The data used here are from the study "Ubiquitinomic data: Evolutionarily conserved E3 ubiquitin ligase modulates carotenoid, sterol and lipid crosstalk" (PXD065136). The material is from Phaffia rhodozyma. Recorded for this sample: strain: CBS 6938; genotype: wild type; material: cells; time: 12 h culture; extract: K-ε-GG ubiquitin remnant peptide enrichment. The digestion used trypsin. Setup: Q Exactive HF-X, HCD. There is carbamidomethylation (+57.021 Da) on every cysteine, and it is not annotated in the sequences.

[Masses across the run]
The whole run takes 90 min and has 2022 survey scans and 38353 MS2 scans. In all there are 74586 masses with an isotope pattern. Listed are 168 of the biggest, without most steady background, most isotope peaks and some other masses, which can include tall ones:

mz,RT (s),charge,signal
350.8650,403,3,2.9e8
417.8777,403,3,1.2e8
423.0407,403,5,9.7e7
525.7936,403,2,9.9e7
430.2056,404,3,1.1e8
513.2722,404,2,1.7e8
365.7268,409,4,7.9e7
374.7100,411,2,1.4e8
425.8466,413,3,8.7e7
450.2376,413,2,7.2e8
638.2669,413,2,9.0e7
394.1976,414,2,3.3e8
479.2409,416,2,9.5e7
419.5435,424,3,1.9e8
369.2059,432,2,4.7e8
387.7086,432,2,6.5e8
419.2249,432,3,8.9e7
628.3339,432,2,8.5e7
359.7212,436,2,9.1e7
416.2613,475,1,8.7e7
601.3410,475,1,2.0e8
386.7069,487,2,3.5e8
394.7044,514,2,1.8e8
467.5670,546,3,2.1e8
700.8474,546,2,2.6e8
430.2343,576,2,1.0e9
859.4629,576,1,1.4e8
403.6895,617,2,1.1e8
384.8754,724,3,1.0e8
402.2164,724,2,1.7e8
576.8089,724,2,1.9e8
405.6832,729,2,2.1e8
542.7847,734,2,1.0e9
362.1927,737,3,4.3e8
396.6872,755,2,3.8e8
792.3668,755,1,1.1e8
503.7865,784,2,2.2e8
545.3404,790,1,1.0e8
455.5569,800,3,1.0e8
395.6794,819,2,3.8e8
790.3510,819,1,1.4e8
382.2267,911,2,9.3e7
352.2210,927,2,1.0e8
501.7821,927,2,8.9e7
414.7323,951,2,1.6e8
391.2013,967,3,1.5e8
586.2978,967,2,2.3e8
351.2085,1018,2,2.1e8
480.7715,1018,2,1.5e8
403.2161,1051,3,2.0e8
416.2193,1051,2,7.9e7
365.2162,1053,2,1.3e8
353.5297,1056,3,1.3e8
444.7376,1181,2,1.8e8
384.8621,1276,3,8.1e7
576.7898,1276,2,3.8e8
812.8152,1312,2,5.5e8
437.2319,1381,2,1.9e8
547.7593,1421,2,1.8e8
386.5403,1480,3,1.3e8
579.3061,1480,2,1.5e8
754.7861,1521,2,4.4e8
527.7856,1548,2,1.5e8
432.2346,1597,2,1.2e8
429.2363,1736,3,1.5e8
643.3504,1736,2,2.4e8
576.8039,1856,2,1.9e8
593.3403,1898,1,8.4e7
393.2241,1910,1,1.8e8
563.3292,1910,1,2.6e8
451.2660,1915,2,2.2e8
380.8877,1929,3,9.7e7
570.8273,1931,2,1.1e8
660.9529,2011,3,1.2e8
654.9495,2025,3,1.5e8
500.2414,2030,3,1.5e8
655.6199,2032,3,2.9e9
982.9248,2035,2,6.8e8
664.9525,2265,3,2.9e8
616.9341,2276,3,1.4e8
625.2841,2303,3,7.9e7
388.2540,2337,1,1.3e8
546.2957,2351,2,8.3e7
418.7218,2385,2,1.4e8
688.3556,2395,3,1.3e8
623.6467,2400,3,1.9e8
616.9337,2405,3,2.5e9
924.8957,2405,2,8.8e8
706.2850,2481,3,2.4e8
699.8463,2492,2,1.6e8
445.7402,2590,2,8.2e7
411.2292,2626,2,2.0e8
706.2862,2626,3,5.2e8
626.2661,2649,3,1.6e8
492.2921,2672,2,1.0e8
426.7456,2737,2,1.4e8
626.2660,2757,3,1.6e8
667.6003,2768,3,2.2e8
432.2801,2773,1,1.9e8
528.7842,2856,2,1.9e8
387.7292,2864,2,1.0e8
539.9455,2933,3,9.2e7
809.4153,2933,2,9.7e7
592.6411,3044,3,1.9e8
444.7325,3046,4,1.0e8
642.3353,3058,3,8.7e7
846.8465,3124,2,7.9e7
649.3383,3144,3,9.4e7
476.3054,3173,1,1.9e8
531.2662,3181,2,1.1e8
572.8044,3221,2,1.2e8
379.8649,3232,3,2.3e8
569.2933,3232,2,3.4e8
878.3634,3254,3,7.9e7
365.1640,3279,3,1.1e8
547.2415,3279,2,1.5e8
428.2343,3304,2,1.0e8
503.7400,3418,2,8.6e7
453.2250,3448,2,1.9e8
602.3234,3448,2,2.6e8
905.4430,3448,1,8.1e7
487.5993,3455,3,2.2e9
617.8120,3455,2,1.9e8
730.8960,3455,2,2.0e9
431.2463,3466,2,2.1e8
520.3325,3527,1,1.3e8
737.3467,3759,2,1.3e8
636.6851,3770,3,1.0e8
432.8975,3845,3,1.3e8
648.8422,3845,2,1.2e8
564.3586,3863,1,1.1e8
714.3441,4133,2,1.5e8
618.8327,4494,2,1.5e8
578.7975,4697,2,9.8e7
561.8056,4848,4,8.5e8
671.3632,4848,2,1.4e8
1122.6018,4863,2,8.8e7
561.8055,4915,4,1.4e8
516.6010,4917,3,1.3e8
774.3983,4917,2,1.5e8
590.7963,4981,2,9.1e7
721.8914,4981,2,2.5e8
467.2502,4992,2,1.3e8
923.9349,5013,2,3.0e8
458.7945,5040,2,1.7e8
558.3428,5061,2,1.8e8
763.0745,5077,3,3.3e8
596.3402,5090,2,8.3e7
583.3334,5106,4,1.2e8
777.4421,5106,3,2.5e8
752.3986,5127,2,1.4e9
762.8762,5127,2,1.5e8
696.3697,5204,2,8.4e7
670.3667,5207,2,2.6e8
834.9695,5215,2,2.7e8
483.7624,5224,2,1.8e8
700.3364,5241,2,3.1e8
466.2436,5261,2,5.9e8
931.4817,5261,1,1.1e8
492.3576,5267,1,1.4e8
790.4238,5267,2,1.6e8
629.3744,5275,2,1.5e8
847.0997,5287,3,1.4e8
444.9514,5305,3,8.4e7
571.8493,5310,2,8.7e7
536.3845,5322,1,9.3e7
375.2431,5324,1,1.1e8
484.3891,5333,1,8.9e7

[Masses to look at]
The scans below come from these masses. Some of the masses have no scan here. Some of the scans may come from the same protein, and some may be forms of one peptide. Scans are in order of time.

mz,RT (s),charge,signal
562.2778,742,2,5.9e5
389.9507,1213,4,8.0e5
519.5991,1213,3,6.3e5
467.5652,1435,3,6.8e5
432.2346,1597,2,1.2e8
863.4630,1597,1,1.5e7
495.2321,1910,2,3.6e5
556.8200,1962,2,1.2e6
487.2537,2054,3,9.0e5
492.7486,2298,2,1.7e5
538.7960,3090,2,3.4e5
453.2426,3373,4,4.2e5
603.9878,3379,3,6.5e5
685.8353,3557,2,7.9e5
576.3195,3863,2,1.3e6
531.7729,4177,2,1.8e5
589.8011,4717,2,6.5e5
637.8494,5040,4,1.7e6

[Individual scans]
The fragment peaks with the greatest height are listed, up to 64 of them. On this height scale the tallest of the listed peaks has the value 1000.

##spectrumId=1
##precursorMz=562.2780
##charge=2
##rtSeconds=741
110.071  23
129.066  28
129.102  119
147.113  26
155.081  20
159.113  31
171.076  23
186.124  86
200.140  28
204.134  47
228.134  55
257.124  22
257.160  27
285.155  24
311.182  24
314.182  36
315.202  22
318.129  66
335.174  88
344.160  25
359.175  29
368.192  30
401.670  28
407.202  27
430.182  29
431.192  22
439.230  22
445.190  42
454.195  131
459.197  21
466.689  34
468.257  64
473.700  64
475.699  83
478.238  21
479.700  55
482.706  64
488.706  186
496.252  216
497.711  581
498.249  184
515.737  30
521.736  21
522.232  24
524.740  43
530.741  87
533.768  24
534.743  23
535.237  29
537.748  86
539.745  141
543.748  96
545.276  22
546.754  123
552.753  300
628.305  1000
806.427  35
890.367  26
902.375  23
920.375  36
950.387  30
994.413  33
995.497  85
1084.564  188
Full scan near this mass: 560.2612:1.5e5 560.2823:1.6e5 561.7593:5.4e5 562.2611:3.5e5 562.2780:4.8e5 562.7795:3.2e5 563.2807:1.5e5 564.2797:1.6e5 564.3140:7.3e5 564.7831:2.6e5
Ions assigned: no assignments
Proposed peptide: unknown

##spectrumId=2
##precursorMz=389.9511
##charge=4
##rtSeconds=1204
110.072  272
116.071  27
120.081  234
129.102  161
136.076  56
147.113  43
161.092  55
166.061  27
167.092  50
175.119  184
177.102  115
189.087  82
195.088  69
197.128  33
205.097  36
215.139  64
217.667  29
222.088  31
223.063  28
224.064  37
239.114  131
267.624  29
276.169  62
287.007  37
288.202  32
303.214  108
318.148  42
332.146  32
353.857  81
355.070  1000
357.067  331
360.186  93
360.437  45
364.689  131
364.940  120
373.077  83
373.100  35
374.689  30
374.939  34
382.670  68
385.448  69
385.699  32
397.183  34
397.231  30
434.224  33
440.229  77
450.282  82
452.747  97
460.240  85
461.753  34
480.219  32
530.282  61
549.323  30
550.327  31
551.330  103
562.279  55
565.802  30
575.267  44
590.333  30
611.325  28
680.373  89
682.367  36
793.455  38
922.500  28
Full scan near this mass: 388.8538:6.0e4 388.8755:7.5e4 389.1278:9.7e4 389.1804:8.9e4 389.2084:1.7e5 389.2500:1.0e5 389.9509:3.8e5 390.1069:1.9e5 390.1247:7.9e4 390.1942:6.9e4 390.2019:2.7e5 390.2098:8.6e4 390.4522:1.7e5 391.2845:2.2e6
Ions assigned: y1 +R (175.119), y2 +K (303.214), y3 +F (450.282), y4 +T (551.330), y4++ (276.169), y5 +E (680.373), y6 +I (793.455), y6++ (397.231), y7 +E (922.500), y7++ (461.753), y8++ +H (530.282), y8+++ (353.857), y9++ +A (565.802), y11+++ +TS (440.229), y12++++ +H (364.689), b2 +TH (239.114), b6++ (318.148), b7++ +E (382.670), y7-H2O++ (452.747), b4-H2O++ (205.097), b5-H2O (480.219), precursor-H2O++++ (385.448), internal-HTSA (397.183), immonium H (110.072), immonium F (120.081), y12++++ 13C (364.940), precursor-H2O++++ 13C (385.699)
Proposed peptide: THTSAHEIETFKR
Conf.: firm
Protein: Phenylalanine--tRNA ligase, mitochondrial (A0A0F7STD7, Phaffia rhodozyma)

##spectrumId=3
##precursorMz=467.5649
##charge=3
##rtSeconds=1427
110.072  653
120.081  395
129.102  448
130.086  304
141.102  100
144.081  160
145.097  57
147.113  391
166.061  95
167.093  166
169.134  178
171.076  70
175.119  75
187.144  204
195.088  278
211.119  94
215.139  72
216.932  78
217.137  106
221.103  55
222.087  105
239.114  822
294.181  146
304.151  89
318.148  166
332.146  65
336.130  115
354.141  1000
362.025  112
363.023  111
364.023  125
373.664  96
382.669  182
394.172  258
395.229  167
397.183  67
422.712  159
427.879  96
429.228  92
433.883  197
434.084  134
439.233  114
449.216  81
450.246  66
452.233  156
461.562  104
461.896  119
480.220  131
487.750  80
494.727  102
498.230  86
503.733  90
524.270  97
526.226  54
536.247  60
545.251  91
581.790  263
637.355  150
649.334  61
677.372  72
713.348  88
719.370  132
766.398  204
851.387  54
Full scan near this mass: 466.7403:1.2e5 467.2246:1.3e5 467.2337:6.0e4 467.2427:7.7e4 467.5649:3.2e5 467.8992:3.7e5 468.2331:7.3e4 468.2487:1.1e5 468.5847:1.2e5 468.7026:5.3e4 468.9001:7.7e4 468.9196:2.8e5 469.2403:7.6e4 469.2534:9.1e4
Compared with scan 2, the neutral mass is about 156.10 Da lighter. Shared peaks include scan 2's b2, b6++ and b7++. Shifted by that mass: scan 2's y2 to 147.113 (y1 here), y3 to 294.181 (y2 here), y4 to 395.229 (y3 here), y5 to 524.270 (y4 here), y6 to 637.355 (y5 here).
Ions assigned: y1 +K (147.113), y2 +F (294.181), y3 +T (395.229), y4 +E (524.270), y5 +I (637.355), y6 +E (766.398), y7++ +H (452.233), y8++ +A (487.750), y10++ +TS (581.790), y11+++ +H (433.883), b2 +TH (239.114), b5 +TSA (498.230), b6++ +H (318.148), b7++ +E (382.669), b9++ +IE (503.733), y1-H2O (129.102), y1-NH3 (130.086), b2-H2O (221.103), b5-H2O (480.220), b7-H2O++ (373.664), b9-H2O++ (494.727), b10-H2O++ (545.251), a2 (211.119), precursor-H2O+++ (461.562), internal-HTSA (397.183), immonium H (110.072), immonium F (120.081), precursor-H2O+++ 13C (461.896)
Proposed peptide: THTSAHEIETFK
Conf.: firm
Protein: Phenylalanine--tRNA ligase, mitochondrial (A0A0F7STD7, Phaffia rhodozyma)

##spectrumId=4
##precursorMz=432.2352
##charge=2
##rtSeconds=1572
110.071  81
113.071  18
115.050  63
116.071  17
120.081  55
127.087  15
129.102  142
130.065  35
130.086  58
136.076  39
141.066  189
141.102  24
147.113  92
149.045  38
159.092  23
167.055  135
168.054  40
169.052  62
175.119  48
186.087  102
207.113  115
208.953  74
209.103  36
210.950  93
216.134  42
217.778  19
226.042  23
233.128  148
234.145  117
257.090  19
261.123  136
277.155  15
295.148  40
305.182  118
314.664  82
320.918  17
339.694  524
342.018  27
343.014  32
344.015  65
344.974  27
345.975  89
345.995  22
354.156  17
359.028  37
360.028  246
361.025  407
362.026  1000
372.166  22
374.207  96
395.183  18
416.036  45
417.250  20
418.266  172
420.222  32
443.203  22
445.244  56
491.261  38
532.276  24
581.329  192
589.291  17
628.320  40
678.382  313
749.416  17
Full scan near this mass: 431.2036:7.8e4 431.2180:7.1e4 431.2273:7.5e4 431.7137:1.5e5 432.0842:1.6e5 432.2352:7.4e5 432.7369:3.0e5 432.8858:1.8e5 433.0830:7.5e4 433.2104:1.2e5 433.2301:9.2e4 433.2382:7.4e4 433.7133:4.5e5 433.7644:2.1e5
Ions assigned: y1 +K (147.113), y2 +S (234.145), y3 +A (305.182), y4 +L (418.266), y5 +Y (581.329), y6 +P (678.382), y6++ (339.694), y7 +A (749.416), b2 +GG (115.050), b3 +A (186.087), y1-H2O (129.102), y1-NH3 (130.086), y2-H2O (216.134), internal-PYL (374.207), internal-APYL (445.244), internal-PYLAS (532.276), immonium Y (136.076)
Proposed peptide: GGAPYLASK
Conf.: firm
Protein: Mitochondrial import inner membrane translocase subunit TIM14 (A0A0F7SKP3, Phaffia rhodozyma)
Likely co-fragmented peptide: SFHAWSK/2 at m/z 431.71, with b3 (372.166), y3 (420.222), b4 (443.203), y4 (491.261), y5 (628.320)

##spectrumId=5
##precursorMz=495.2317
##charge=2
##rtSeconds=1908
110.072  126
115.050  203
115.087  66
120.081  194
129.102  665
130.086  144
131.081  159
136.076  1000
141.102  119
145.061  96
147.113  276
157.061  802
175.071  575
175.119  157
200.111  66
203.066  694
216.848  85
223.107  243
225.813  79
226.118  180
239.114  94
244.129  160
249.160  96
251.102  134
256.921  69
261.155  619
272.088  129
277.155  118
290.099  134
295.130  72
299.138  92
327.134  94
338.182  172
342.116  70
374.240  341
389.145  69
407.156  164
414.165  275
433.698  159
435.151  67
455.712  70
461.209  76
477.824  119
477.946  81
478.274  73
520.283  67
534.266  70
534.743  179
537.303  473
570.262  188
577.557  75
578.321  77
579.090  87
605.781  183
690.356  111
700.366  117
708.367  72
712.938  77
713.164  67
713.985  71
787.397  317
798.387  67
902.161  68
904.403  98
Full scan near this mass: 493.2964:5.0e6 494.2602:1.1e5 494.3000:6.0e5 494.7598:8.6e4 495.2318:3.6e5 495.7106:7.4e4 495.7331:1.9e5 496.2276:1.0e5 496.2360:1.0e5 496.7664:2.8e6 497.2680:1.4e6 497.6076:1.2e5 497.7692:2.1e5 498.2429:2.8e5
Ions assigned: y1 +K (147.113), y2 +N (261.155), y3 +L (374.240), y4 +Y (537.303), y5 +Y (700.366), y6 +S (787.397), b2 +SD (203.066), b3 +S (290.099), y1-H2O (129.102), y1-NH3 (130.086), y2-NH3 (244.129), b3-H2O (272.088), b4-H2O (435.151), a2 (175.071), internal-SY-CO (223.107), internal-YL-CO (249.160), internal-SY (251.102), internal-YL (277.155), internal-YY-CO (299.138), internal-YY (327.134), internal-SYY (414.165), immonium Y (136.076)
Proposed peptide: SDSYYLNK
Conf.: firm
Protein: Phenylalanine--tRNA ligase, mitochondrial (A0A0F7STD7, Phaffia rhodozyma)

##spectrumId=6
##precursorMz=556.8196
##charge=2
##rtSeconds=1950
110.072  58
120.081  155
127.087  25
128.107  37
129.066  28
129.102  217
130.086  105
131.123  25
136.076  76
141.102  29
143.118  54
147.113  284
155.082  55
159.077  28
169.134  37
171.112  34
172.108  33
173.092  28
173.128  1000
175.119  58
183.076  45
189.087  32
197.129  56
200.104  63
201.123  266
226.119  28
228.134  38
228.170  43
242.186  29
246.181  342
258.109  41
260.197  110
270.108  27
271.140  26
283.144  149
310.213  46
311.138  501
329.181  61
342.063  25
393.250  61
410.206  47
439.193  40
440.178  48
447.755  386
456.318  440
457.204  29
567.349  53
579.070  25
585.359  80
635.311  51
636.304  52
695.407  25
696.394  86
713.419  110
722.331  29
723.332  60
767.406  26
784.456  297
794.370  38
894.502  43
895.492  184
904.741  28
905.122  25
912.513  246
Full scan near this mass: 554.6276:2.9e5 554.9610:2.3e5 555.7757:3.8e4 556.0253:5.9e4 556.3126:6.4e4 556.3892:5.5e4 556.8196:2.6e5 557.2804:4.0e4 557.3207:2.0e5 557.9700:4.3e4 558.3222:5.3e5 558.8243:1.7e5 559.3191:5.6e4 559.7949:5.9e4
Ions assigned: y1 +K (147.113), y2 +I (260.197), y4 +PV (456.318), y5 +E (585.359), y6 +Q (713.419), y7 +A (784.456), y8 +Q (912.513), b2 +TV (201.123), b3 +Q (329.181), y1-H2O (129.102), y1-NH3 (130.086), y2-H2O (242.186), y5-H2O (567.349), y6-H2O (695.407), y6-NH3 (696.394), y8-H2O (894.502), y8-NH3 (895.492), y8-H2O++ (447.755), a2 (173.128), internal-PV-CO (169.134), internal-QA-CO (172.108), internal-PV (197.129), internal-QA (200.104), internal-VQ (228.134), internal-QE (258.109), internal-PVI (310.213), internal-QAQE (457.204)
Proposed peptide: TVQAQEPVIK
Conf.: firm
Protein: U4/U6.U5 snRNP associated protein (A0A0F7SMY5, Phaffia rhodozyma)

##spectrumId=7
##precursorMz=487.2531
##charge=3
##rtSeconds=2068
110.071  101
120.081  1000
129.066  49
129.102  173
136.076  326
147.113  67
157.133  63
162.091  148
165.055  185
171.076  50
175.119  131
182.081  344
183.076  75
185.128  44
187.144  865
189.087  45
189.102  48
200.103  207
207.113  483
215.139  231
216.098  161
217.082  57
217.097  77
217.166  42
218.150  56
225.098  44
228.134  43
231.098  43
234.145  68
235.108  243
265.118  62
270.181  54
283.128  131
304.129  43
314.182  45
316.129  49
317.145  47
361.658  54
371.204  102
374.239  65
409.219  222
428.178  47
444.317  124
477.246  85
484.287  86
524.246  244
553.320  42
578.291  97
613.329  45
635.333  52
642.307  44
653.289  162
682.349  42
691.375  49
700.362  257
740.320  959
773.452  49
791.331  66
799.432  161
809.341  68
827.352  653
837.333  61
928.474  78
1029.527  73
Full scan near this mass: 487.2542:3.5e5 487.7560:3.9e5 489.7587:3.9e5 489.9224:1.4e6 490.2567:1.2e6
Ions assigned: y1 +K (147.113), y2 +S (234.145), y3 +H (371.204), y4 +L (484.287), y5 +E (613.329), y6 +S (700.362), y7 +V (799.432), y8 +E (928.474), y9 +T (1029.527), b2 +TL (215.139), y1-H2O (129.102), y6-H2O (682.349), b6-H2O (642.307), a2 (187.144), internal-TNT (317.145), immonium H (110.071)
Proposed peptide: TLTNTEVSELHSK at M+1
Conf.: firm
Protein: Phenylalanine--tRNA ligase, mitochondrial (A0A0F7STD7, Phaffia rhodozyma)

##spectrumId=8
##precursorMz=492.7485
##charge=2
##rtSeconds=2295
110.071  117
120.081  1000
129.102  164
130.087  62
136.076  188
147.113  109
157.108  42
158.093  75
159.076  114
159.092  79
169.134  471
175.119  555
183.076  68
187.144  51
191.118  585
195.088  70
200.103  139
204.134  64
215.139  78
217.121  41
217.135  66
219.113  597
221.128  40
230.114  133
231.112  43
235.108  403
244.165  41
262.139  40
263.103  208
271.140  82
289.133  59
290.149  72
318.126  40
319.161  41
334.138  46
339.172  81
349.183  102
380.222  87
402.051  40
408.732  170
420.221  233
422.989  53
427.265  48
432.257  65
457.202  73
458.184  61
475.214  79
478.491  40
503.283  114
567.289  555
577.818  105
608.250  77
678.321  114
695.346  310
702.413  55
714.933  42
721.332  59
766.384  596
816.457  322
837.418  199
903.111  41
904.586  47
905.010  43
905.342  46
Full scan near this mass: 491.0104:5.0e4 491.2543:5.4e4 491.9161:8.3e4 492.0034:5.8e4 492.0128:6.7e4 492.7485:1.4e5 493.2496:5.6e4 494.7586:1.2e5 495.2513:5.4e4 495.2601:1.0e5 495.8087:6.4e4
Ions assigned: y1 +R (175.119), y3 +SS (349.183), y4 +A (420.221), y5 +F (567.289), y6 +Q (695.346), y7 +A (766.384), y8 +A (837.418), b2 +FA (219.113), b3 +A (290.149), y1-H2O (157.108), y1-NH3 (158.093), y6-NH3 (678.321), y6-H2O++ (339.172), a2 (191.118), internal-AS (159.076), internal-AQ (200.103), internal-AAQ (271.140), immonium F (120.081)
Proposed peptide: FAAQFASSR
Conf.: firm
Protein: Phenylalanine--tRNA ligase, mitochondrial (A0A0F7STD7, Phaffia rhodozyma)

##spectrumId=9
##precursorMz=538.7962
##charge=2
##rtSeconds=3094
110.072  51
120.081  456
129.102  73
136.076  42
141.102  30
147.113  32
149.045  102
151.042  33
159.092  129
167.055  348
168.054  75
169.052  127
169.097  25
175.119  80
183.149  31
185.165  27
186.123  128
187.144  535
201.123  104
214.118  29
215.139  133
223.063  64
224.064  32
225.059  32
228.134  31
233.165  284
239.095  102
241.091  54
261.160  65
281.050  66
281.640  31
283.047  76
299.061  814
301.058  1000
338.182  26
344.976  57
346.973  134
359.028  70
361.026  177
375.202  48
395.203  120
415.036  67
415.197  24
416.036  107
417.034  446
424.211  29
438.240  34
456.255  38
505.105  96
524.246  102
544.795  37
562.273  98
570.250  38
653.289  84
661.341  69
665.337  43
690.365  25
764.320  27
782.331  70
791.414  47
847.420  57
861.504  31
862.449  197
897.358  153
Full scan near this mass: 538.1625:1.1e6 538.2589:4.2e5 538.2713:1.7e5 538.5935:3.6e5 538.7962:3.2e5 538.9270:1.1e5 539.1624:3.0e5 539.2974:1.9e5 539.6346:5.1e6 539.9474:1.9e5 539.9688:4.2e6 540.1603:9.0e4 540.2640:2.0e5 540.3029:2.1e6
Ions assigned: y1 +K (147.113), y6 (690.365), y7 +T (791.414), y8 +A (862.449), b2 +TI (215.139), y1-H2O (129.102), y2-NH3 (201.123), a2 (187.144)
Proposed peptide: TIATTLEEAK
Conf.: good
Protein: G-patch domain-containing protein (A0A0F7SWW2, Phaffia rhodozyma)

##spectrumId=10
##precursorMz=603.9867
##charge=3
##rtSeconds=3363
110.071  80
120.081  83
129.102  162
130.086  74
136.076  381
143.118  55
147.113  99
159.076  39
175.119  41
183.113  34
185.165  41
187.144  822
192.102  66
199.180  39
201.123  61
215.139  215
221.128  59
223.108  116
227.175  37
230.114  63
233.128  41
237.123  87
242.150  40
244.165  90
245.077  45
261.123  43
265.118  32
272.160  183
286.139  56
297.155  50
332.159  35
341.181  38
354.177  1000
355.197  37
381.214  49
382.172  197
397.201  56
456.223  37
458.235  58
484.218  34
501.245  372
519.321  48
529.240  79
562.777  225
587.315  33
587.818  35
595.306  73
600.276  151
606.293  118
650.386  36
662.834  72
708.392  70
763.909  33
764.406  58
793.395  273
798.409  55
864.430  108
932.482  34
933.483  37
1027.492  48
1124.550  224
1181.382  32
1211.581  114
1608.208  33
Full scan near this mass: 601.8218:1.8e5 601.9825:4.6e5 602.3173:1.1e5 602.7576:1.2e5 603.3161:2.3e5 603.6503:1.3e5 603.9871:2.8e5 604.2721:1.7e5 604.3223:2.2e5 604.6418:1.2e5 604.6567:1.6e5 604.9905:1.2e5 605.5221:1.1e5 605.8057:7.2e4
Ions assigned: y1 +K (147.113), y4 +HSS (458.235), y7 +PTH (793.395), y7++ (397.201), y8 +A (864.430), y9 +Y (1027.492), y10 +P (1124.550), y10++ (562.777), y11 +S (1211.581), y11++ (606.293), y12++ +I (662.834), y15++ +TGI (798.409), b2 +TL (215.139), y1-H2O (129.102), y1-NH3 (130.086), b4-H2O (355.197), a2 (187.144), internal-TG (159.076), internal-IS-H2O (183.113), internal-II-CO (199.180), internal-IS (201.123), internal-II (227.175), internal-PY-CO (233.128), internal-PY (261.123), internal-LTG (272.160), internal-PYA (332.159), immonium H (110.071), immonium Y (136.076)
Proposed peptide: TLTGIISPYAPTHHSSK
Conf.: firm
Protein: G-patch domain-containing protein (A0A0F7SWW2, Phaffia rhodozyma)

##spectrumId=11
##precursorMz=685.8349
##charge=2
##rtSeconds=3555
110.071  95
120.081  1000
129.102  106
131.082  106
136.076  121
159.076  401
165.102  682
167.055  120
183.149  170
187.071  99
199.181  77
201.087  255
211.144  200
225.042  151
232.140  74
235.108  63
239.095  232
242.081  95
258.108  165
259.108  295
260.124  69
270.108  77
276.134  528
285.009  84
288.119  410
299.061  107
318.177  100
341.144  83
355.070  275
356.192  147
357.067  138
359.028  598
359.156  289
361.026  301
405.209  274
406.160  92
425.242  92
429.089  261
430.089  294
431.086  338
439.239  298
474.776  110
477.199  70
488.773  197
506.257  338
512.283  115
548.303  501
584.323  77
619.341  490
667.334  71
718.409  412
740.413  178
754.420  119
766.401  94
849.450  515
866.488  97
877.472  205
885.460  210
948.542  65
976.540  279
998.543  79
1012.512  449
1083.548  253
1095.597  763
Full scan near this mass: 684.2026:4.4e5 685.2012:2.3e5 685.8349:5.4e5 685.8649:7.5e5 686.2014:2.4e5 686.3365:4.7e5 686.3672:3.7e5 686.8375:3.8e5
Ions assigned: y3 +GNK (318.177), y4 +S (405.209), y5 +T (506.257), y6 +L (619.341), y7 +V (718.409), y8 +M (849.450), y9 +Y (1012.512), y10 +A (1083.548), b2 +TG (159.076), b3 +E (288.119), b4 +A (359.156), y1-H2O (129.102), b3-H2O (270.108), b4-H2O (341.144), a2 (131.082), a3 (260.124), internal-GEA (258.108), immonium Y (136.076)
Proposed peptide: TGEAYMVLTSGNK
Conf.: firm
Protein: U4/U6.U5 snRNP associated protein (A0A0F7SMY5, Phaffia rhodozyma)

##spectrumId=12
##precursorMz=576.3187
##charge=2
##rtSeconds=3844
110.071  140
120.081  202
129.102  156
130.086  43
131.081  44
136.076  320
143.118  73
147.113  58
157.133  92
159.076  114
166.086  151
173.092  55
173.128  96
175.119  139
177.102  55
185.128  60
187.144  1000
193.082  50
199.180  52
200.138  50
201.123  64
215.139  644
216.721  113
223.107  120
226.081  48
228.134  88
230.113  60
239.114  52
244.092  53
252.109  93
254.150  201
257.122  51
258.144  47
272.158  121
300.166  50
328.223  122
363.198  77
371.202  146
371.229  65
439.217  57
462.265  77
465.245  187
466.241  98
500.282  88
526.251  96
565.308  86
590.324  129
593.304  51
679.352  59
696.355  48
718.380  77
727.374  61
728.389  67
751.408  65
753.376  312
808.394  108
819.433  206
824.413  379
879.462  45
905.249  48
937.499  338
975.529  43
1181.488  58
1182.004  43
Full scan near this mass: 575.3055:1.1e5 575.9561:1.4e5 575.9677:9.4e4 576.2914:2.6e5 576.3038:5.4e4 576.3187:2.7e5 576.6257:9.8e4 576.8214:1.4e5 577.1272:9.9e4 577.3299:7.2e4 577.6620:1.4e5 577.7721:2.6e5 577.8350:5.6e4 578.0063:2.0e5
Ions assigned: y1 +K (147.113), y3 +YE (439.217), y4 +S (526.251), y6 +GL (696.355), y7 +G (753.376), y8 +A (824.413), y9 +L (937.499), b2 +TL (215.139), b3 +L (328.223), y1-H2O (129.102), y1-NH3 (130.086), y2-H2O (258.144), a2 (187.144), internal-LA-CO (157.133), internal-LS-CO (173.128), internal-LA (185.128), internal-LS (201.123), internal-GGL (228.134), immonium Y (136.076)
Proposed peptide: TLLAGGLSYEK
Conf.: firm
Protein: U4/U6.U5 snRNP associated protein (A0A0F7SMY5, Phaffia rhodozyma)

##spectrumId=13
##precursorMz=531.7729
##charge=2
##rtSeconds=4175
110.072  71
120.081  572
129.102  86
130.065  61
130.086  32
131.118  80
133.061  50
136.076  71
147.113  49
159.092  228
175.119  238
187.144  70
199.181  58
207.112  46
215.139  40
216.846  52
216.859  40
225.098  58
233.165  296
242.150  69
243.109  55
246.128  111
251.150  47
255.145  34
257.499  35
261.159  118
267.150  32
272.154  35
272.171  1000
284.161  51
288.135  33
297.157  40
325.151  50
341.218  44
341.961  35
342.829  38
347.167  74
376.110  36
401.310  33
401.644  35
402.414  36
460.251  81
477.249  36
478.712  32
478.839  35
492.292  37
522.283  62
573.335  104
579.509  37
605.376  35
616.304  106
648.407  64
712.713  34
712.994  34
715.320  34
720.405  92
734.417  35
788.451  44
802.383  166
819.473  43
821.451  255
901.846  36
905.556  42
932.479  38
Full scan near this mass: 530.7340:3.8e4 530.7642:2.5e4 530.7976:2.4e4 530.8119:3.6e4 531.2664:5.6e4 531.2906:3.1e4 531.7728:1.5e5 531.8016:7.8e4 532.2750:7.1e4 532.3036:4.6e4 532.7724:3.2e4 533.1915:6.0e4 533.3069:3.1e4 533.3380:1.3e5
Ions assigned: y1 +R (175.119), y2 +P (272.171), y5 +TQD (616.304), y6 +W (802.383), b2 +LF (261.159), y2-NH3 (255.145), a2 (233.165), internal-WT (288.135), immonium F (120.081), immonium W (159.092)
Proposed peptide: LFWTQDPR
Conf.: good
Protein: Phenylalanine--tRNA ligase, mitochondrial (A0A0F7STD7, Phaffia rhodozyma)

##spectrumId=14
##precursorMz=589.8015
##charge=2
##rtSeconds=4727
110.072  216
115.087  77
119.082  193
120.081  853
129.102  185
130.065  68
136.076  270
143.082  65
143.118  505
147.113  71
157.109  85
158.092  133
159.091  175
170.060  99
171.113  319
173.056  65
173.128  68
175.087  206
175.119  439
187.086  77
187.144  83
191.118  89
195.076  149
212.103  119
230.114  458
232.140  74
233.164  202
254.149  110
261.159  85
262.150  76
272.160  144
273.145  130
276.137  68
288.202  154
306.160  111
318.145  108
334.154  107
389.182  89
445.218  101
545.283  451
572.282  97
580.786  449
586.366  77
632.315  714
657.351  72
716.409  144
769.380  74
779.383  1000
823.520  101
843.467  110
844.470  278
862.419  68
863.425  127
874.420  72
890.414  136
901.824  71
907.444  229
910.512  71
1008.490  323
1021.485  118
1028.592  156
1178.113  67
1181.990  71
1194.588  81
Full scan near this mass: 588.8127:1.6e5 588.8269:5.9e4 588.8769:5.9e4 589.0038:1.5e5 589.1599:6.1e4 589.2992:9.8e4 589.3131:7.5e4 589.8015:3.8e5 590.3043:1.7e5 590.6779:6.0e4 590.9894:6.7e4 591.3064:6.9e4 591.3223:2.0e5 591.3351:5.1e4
Ions assigned: y1 +R (175.119), y2 +S (262.150), y4 +PW (545.283), y5 +S (632.315), y6 +F (779.383), y7 +Q (907.444), y8 +T (1008.490), b2 +GI (171.113), b3 +T (272.160), y1-H2O (157.109), y1-NH3 (158.092), y7-NH3 (890.414), y7-H2O++ (445.218), b3-H2O (254.149), a2 (143.118), internal-TQ-H2O (212.103), internal-TQ (230.114), immonium F (120.081), immonium W (159.091)
Proposed peptide: GITQFSPWSR
Conf.: firm
Protein: Phenylalanine--tRNA ligase, mitochondrial (A0A0F7STD7, Phaffia rhodozyma)

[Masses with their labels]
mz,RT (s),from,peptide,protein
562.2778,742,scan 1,unlabelled,-
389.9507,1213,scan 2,THTSAHEIETFKR,"Phenylalanine--tRNA ligase, mitochondrial (A0A0F7STD7)"
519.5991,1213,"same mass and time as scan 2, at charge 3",THTSAHEIETFKR,"Phenylalanine--tRNA ligase, mitochondrial (A0A0F7STD7)"
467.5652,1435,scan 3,THTSAHEIETFK,"Phenylalanine--tRNA ligase, mitochondrial (A0A0F7STD7)"
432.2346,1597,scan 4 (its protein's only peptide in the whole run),GGAPYLASK,Mitochondrial import inner membrane translocase subunit TIM14 (A0A0F7SKP3) (rests on one peptide)
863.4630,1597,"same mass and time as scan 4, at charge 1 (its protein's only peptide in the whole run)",GGAPYLASK,Mitochondrial import inner membrane translocase subunit TIM14 (A0A0F7SKP3) (rests on one peptide)
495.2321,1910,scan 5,SDSYYLNK,"Phenylalanine--tRNA ligase, mitochondrial (A0A0F7STD7)"
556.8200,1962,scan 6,TVQAQEPVIK,U4/U6.U5 snRNP associated protein (A0A0F7SMY5)
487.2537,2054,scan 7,TLTNTEVSELHSK at M+1,"Phenylalanine--tRNA ligase, mitochondrial (A0A0F7STD7)"
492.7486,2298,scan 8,FAAQFASSR,"Phenylalanine--tRNA ligase, mitochondrial (A0A0F7STD7)"
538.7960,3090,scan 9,TIATTLEEAK,G-patch domain-containing protein (A0A0F7SWW2)
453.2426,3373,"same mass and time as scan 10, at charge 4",TLTGIISPYAPTHHSSK,G-patch domain-containing protein (A0A0F7SWW2)
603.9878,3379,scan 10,TLTGIISPYAPTHHSSK,G-patch domain-containing protein (A0A0F7SWW2)
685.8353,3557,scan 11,TGEAYMVLTSGNK,U4/U6.U5 snRNP associated protein (A0A0F7SMY5)
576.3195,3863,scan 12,TLLAGGLSYEK,U4/U6.U5 snRNP associated protein (A0A0F7SMY5)
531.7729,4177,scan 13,LFWTQDPR,"Phenylalanine--tRNA ligase, mitochondrial (A0A0F7STD7)"
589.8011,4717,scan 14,GITQFSPWSR,"Phenylalanine--tRNA ligase, mitochondrial (A0A0F7STD7)"
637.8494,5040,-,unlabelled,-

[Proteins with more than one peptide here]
- Scans 2, 3, 5, 7, 8, 13 and 14: 7 peptides of Phenylalanine--tRNA ligase, mitochondrial (A0A0F7STD7, Phaffia rhodozyma). These scans cover residues 115-122, 128-140, 327-353 and 424-436 of its 450 residues.
- Scans 6, 11 and 12: 3 peptides of U4/U6.U5 snRNP associated protein (A0A0F7SMY5, Phaffia rhodozyma). These scans cover residues 259-269, 411-420 and 668-680 of its 693 residues.
- Scans 9 and 10: 2 peptides of G-patch domain-containing protein (A0A0F7SWW2, Phaffia rhodozyma). These scans cover residues 97-113 and 155-164 of its 244 residues.